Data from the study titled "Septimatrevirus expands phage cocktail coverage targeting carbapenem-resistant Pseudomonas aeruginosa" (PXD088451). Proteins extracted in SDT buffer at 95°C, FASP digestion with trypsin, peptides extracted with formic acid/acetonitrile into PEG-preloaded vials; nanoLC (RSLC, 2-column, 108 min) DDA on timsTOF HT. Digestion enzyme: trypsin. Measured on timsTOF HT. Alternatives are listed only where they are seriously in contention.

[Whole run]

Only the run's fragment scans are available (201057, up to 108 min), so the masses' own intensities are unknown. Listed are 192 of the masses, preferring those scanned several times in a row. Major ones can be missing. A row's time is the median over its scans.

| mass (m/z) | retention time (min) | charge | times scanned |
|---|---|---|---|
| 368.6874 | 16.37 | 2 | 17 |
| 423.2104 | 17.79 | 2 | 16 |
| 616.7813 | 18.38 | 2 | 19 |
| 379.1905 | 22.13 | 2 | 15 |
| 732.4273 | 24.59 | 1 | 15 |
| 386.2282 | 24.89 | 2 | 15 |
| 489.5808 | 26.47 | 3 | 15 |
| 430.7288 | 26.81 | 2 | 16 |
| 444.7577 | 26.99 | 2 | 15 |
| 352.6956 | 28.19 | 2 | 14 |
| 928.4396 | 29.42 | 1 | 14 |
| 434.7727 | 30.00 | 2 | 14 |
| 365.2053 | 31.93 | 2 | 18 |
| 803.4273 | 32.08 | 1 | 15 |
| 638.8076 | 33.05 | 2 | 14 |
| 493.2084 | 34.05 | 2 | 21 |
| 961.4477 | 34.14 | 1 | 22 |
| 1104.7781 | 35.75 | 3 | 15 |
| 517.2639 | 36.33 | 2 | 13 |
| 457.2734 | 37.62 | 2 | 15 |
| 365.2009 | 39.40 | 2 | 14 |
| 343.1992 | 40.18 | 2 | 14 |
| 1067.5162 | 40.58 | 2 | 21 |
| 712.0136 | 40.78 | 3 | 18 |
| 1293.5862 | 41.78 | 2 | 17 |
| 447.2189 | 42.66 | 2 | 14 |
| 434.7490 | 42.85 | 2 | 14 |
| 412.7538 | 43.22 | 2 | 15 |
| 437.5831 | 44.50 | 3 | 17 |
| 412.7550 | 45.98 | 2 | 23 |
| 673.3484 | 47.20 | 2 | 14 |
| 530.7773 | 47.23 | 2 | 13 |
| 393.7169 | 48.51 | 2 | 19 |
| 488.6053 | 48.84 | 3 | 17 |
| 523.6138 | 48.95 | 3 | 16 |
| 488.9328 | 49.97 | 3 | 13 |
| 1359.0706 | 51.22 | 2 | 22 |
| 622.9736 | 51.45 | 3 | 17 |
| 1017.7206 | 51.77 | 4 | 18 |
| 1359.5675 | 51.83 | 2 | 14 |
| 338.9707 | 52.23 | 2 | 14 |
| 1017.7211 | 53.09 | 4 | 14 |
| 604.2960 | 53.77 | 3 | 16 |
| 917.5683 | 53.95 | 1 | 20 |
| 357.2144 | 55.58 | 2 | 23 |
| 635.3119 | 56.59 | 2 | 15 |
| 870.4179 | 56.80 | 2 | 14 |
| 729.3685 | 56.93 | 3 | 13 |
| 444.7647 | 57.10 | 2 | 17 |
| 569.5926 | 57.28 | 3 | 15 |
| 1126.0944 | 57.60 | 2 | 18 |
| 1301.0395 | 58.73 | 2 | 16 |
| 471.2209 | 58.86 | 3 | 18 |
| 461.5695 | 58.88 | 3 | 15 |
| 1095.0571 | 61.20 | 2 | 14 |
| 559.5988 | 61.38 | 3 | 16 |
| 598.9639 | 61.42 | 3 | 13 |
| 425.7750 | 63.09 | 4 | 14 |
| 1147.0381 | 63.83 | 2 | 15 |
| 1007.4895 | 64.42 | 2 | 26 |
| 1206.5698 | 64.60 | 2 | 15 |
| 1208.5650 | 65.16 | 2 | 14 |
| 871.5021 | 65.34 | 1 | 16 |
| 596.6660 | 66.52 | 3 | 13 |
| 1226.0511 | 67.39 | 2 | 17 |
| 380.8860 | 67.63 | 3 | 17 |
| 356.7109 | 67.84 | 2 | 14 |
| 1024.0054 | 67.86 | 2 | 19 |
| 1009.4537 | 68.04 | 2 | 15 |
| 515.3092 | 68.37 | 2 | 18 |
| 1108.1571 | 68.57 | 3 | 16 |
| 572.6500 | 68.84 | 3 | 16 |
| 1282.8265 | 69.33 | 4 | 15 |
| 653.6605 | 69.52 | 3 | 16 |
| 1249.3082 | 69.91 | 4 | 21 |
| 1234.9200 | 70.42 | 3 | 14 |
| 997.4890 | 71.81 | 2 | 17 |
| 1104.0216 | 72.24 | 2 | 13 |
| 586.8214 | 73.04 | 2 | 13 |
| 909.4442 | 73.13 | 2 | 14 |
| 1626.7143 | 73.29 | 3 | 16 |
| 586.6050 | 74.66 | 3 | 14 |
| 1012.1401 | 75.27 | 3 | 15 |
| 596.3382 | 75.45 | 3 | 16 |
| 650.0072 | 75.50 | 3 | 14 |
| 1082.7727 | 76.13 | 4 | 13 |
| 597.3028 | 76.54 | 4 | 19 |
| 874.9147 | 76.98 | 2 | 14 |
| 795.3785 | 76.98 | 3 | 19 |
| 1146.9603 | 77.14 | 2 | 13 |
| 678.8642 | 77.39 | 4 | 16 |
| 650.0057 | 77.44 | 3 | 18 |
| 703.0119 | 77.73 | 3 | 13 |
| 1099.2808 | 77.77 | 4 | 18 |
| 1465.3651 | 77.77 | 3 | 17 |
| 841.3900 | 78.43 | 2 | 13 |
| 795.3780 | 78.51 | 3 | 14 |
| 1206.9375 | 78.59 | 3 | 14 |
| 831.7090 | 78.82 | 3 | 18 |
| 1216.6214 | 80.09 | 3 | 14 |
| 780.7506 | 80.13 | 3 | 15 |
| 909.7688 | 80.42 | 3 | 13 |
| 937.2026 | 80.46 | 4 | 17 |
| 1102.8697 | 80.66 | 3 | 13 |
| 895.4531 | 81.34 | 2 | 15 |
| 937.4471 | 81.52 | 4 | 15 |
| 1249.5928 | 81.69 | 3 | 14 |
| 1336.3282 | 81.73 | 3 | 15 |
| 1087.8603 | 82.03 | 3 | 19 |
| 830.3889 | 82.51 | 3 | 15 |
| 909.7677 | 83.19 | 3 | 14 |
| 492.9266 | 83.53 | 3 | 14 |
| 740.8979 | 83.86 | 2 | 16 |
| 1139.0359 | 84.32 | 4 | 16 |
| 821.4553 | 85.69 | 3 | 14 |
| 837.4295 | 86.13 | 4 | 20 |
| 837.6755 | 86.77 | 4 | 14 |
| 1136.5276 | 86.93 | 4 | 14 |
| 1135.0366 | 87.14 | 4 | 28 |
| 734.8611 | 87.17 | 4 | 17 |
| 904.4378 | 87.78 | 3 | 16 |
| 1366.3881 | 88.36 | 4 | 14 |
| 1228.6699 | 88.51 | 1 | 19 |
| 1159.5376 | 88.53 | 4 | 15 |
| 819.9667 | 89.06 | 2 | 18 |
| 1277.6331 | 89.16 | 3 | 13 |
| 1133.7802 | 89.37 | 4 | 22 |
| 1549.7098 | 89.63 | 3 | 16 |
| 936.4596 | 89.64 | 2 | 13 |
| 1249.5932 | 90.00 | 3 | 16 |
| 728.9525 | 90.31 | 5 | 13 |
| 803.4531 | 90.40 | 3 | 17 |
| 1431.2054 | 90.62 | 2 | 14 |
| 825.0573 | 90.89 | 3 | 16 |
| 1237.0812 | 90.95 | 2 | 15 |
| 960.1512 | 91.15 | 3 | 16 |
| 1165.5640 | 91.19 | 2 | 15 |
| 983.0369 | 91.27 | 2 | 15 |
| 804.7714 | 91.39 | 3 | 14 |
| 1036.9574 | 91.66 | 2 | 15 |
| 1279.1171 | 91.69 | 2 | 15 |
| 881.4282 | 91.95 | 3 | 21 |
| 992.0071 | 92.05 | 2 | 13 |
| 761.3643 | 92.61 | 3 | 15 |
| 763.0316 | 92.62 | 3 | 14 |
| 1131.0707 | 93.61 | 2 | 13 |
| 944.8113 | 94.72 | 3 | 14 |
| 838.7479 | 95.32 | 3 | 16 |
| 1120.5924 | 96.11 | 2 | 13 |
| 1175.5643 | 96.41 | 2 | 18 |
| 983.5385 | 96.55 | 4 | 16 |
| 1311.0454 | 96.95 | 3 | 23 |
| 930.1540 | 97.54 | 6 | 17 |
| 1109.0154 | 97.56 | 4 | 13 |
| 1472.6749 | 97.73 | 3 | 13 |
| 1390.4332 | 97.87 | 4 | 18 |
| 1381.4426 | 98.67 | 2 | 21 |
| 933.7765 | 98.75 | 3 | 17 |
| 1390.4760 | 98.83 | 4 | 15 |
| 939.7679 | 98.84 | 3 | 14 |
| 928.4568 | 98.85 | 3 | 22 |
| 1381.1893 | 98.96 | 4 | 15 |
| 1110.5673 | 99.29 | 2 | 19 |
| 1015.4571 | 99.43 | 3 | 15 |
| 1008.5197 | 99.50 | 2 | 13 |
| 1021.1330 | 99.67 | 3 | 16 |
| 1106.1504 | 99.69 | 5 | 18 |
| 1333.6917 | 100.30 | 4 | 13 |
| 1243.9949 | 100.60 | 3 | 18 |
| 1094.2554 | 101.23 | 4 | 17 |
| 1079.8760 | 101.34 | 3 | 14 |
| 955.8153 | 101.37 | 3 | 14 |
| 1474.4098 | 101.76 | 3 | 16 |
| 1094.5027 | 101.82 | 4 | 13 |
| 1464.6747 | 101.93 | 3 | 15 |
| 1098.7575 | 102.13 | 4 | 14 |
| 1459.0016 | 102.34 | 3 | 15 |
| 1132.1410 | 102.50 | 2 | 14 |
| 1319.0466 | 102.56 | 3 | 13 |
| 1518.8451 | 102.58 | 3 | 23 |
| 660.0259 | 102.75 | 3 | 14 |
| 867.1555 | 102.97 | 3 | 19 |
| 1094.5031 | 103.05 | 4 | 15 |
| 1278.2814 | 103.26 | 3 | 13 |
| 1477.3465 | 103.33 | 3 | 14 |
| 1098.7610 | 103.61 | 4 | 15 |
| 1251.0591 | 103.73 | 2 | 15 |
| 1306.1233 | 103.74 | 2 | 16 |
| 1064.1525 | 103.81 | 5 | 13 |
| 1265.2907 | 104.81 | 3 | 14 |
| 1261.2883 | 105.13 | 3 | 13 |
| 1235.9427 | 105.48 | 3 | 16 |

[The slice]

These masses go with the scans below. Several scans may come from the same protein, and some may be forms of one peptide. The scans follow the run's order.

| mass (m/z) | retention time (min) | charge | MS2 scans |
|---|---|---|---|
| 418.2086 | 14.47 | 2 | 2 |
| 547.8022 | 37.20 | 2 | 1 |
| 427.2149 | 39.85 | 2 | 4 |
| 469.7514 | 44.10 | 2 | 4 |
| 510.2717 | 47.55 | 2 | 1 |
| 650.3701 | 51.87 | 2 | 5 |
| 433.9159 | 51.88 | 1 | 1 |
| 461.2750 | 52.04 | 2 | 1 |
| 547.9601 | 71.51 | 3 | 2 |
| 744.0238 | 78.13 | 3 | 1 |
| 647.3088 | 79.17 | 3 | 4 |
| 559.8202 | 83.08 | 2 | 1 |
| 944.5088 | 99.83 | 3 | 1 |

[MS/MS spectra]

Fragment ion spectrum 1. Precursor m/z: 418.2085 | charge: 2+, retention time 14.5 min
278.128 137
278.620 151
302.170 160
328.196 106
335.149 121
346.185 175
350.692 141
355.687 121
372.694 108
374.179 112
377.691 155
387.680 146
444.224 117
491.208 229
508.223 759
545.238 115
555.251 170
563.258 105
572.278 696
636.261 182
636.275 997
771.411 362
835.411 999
Assignment: no peptide assigned

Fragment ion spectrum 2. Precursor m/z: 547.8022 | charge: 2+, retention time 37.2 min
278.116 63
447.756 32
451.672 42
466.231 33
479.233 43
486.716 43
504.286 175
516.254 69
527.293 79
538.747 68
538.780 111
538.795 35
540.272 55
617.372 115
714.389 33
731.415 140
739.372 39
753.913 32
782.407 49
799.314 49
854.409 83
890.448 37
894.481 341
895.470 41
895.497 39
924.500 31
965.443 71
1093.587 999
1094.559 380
Assignment: SLYNLGGSKR (0.90)
Protein: Keratin, type II cytoskeletal 5 (KRT5, P13647, Homo sapiens) (or a close relative), a common contaminant
Matched peaks:
504.286	y5
617.372	y6
731.415	y7
894.481	y8
714.389	y7-NH3
538.795	parent-H2O++

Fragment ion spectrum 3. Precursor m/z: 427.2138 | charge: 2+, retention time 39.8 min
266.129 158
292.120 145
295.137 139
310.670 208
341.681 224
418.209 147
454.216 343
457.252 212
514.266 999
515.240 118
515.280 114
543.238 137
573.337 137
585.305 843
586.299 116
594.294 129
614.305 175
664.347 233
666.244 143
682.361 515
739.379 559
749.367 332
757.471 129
Assignment: NGPAGYFK (0.99)
Matched peaks:
457.252	y3
514.266	y4
585.305	y5
682.361	y6
341.681	y6++
739.379	y7
418.209	parent-H2O++

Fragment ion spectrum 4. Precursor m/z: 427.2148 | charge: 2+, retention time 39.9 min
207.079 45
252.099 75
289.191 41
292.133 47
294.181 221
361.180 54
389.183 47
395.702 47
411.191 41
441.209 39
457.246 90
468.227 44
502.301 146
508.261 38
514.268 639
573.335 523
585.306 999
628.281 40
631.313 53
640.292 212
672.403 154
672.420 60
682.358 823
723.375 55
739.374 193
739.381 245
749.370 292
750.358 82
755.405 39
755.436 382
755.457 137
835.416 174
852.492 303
The same precursor as scan 3 and at about the same time. The peaks in common include that scan's y3, y4, y5, y6 and y7.
Assignment: NGPAGYFK (0.99)
Matched peaks:
294.181	y2
457.246	y3
514.268	y4
585.306	y5
682.358	y6
739.374	y7
252.099	b3-NH3
292.133	internal AGY
389.183	internal PAGY

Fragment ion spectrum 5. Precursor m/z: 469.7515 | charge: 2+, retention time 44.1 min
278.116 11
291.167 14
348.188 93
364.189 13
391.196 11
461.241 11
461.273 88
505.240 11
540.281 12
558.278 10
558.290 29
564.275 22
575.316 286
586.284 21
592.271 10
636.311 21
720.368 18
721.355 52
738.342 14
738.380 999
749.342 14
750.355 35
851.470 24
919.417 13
Against scan 2, this peptide measures about 156.10 Da lighter. Moved by the same mass: scan 2's y5 to 348.188 (y4 here), y6 to 461.273 (y5 here), y7 to 575.316 (y6 here), y8 to 738.380 (y7 here).
Assignment: SLYNLGGSK (0.99)
Protein: Keratin, type II cytoskeletal 5 (KRT5, P13647, Homo sapiens) (or a close relative), a common contaminant
Matched peaks:
291.167	y3
348.188	y4
461.273	y5
575.316	y6
738.380	y7
851.470	y8
364.189	b3
558.290	y6-NH3
720.368	y7-H2O
721.355	y7-NH3
461.241	parent-NH3++
278.116	internal YN
391.196	internal LYN

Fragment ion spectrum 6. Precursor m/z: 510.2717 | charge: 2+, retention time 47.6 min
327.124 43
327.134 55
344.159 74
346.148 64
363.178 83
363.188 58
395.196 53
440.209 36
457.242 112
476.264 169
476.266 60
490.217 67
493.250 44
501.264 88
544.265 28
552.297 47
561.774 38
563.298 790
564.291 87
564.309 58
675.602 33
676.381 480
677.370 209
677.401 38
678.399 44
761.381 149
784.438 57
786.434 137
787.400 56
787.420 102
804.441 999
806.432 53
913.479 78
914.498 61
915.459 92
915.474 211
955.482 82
Assignment: SQQLSLGMR (0.99)
Matched peaks:
363.178	y3
476.264	y4
563.298	y5
676.381	y6
804.441	y7
344.159	b3
457.242	b4
544.265	b5
346.148	y3-NH3
786.434	y7-H2O
787.420	y7-NH3
914.498	y8-H2O
915.474	y8-NH3
327.134	b3-NH3
440.209	b4-NH3
501.264	parent-H2O++

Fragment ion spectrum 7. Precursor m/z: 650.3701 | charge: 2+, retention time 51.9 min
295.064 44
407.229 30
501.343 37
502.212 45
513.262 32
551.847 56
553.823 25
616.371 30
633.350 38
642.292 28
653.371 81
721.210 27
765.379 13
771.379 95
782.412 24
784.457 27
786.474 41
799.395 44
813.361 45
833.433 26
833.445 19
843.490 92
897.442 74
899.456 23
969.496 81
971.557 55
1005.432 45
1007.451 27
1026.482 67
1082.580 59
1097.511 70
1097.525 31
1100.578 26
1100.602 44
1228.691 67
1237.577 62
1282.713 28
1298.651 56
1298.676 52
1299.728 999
Assignment: AKEQGGLDGLLAK (0.99)
Matched peaks:
501.343	y5
616.371	y6
786.474	y8
843.490	y9
971.557	y10
1100.602	y11
1228.691	y12
799.395	b8
969.496	b10
1082.580	b11
1299.728	parent

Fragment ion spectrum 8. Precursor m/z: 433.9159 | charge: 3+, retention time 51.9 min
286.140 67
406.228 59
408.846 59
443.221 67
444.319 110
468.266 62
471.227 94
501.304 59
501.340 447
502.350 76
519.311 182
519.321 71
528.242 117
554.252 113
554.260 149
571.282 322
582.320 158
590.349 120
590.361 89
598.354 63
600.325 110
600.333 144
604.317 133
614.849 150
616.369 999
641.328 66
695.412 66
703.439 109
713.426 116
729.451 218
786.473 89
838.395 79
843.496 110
Same neutral mass as scan 7, in a different charge state and at about the same time. Shared peaks include scan 7's y5, y6, y8 and y9.
Assignment: AKEQGGLDGLLAK (0.99)
Matched peaks:
444.319	y4
501.340	y5
616.369	y6
729.451	y7
786.473	y8
843.496	y9
614.849	y12++
571.282	b6
286.140	b6++
598.354	y6-H2O
554.260	b6-NH3
838.395	b9-H2O
443.221	internal KEQG

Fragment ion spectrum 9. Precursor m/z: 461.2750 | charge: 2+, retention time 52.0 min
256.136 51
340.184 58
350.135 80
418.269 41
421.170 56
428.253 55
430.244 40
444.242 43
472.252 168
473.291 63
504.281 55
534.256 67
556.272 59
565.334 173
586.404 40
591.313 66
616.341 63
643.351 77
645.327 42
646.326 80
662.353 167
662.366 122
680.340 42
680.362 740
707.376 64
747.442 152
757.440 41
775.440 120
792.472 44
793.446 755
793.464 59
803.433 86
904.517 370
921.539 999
Assignment: KLDFSALK (0.99)
Matched peaks:
418.269	y4
565.334	y5
680.362	y6
793.446	y7
504.281	b4
591.313	b5
662.353	b6
775.440	b7
340.184	b3-NH3
645.327	b6-NH3
747.442	a7
921.539	parent
350.135	internal DFS
421.170	internal DFSA

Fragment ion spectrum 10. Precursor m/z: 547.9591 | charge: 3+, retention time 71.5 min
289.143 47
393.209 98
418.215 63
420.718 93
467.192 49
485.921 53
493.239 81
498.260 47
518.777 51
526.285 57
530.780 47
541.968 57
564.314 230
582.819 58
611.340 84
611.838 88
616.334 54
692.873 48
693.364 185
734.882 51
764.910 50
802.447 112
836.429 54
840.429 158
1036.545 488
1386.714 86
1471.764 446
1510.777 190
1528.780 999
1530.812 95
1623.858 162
Assignment: LGSYGKPVFEFIER (0.99)
Matched peaks:
564.314	y4
693.364	y5
840.429	y6
420.718	y6++
1036.545	y8
518.777	y8++
582.819	y9++
611.340	y10++
692.873	y11++
1471.764	y12
1528.780	y13
802.447	b8
1510.777	y13-H2O
393.209	b8-NH3++
530.780	b10-H2O++
611.838	y10++ isotope

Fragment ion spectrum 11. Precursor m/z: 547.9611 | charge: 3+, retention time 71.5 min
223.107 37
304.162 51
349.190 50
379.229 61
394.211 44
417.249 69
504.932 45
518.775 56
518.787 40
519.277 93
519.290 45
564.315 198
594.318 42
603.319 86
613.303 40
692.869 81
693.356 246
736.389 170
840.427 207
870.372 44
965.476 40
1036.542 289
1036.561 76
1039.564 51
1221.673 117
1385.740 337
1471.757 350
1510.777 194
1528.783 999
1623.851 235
The same precursor as scan 10 and at about the same time. Shared peaks include scan 10's y4, y5, y6, y8, y8++, y11++, y12 and y13.
Assignment: LGSYGKPVFEFIER (0.99)
Matched peaks:
304.162	y2
417.249	y3
564.315	y4
693.356	y5
840.427	y6
1036.542	y8
518.775	y8++
1221.673	y10
692.869	y11++
1471.757	y12
736.389	y12++
1528.783	y13
1510.777	y13-H2O
349.190	internal YGK

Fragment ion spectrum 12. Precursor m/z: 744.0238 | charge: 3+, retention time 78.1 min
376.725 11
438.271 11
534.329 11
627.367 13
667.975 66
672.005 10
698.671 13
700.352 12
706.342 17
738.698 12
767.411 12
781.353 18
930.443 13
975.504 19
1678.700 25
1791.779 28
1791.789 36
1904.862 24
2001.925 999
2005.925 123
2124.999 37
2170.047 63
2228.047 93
Assignment: unassigned

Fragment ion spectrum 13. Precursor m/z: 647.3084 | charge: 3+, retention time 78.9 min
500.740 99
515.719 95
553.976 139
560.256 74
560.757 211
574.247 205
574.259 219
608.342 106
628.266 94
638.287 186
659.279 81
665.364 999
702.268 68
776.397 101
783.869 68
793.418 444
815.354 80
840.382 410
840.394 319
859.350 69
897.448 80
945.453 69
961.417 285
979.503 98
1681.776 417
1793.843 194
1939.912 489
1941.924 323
Assignment: FIDDHWFWQGQVAYK (0.99)
Matched peaks:
608.342	y5
665.364	y6
793.418	y7
979.503	y8
840.382	y13++
628.266	b5
961.417	b7
574.259	b8++
638.287	b9++
1793.843	b14
776.397	y7-NH3
1939.912	parent

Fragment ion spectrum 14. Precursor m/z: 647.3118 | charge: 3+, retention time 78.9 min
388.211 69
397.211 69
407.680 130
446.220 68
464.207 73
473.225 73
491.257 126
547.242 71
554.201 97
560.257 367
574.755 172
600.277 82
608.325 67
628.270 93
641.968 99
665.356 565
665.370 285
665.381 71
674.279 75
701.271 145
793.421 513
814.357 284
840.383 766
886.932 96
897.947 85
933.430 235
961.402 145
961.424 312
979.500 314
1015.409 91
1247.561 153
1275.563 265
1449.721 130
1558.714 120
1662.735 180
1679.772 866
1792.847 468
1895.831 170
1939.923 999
The same precursor as scan 13 and at about the same time. Shared peaks include scan 13's b5, b7, y6, y7, y8 and y13++.
Assignment: FIDDHWFWQGQVAYK (0.99)
Matched peaks:
665.356	y6
793.421	y7
397.211	y7++
979.500	y8
1449.721	y11
1679.772	y13
840.383	y13++
1792.847	y14
628.270	b5
814.357	b6
407.680	b6++
961.424	b7
1275.563	b9
1662.735	y13-NH3
600.277	a5
933.430	a7
1247.561	a9
1939.923	parent
554.201	internal DDHW

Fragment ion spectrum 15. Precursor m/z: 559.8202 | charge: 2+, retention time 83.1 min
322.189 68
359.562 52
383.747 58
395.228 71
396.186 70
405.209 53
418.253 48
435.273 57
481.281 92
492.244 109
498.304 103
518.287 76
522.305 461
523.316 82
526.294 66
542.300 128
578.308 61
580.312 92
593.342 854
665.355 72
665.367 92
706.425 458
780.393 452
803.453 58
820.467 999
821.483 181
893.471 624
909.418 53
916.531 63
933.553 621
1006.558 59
Assignment: GQLNLASLFR (0.99)
Matched peaks:
322.189	y2
435.273	y3
522.305	y4
593.342	y5
706.425	y6
820.467	y7
933.553	y8
526.294	b5
916.531	y8-NH3
396.186	b4-NH3
580.312	b6-NH3
498.304	a5
Further peaks fit a co-eluting peptide: ILIDFLETR/2 at m/z 560.33, with y3 405.209, y5 665.367, y6 780.393, y7 893.471, y8 1006.558

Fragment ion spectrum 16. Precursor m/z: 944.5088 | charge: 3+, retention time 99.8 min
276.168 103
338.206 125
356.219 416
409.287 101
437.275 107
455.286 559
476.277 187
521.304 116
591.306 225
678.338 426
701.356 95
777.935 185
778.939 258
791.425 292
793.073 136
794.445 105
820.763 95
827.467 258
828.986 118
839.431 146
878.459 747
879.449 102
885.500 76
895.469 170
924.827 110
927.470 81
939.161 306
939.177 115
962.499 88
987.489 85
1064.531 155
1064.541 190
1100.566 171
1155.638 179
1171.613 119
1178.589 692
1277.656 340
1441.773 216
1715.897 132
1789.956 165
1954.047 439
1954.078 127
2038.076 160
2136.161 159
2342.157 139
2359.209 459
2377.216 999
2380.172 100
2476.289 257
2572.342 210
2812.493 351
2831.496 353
Assignment: EIIVPNQTFITGQLVNWSLSDTVTR (0.99)
Matched peaks:
276.168	y2
476.277	y4
591.306	y5
678.338	y6
791.425	y7
878.459	y8
1064.541	y9
1178.589	y10
1277.656	y11
1789.956	y16
895.469	y16++
2038.076	y18
2377.216	y21
2476.289	y22
356.219	b3
455.286	b4
794.445	b7
1155.638	b10
1441.773	b13
1954.047	b17
2359.209	y21-H2O
2572.342	y23-NH3
338.206	b3-H2O
437.275	b4-H2O
2136.161	b19-H2O
2831.496	parent

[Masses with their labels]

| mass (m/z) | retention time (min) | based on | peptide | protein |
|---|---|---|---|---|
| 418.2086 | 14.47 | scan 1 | unassigned | - |
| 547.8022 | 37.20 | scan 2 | SLYNLGGSKR | KRT5 of Homo sapiens (or a close relative), a contaminant |
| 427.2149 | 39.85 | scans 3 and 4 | NGPAGYFK | - |
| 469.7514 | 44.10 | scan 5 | SLYNLGGSK | KRT5 of Homo sapiens (or a close relative), a contaminant |
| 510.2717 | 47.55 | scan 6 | SQQLSLGMR | - |
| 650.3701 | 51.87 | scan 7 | AKEQGGLDGLLAK | - |
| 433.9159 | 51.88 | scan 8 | AKEQGGLDGLLAK | - |
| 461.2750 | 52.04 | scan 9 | KLDFSALK | - |
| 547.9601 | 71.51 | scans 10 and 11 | LGSYGKPVFEFIER | - |
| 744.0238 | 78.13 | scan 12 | unassigned | - |
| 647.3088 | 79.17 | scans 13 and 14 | FIDDHWFWQGQVAYK | - |
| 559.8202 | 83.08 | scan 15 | GQLNLASLFR | - |
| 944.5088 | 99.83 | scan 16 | EIIVPNQTFITGQLVNWSLSDTVTR | - |

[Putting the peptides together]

- Scans 2 and 5: 2 peptides of Keratin, type II cytoskeletal 5 (KRT5, P13647, Homo sapiens), a common contaminant. These scans cover residues 64-73 of its 590 residues.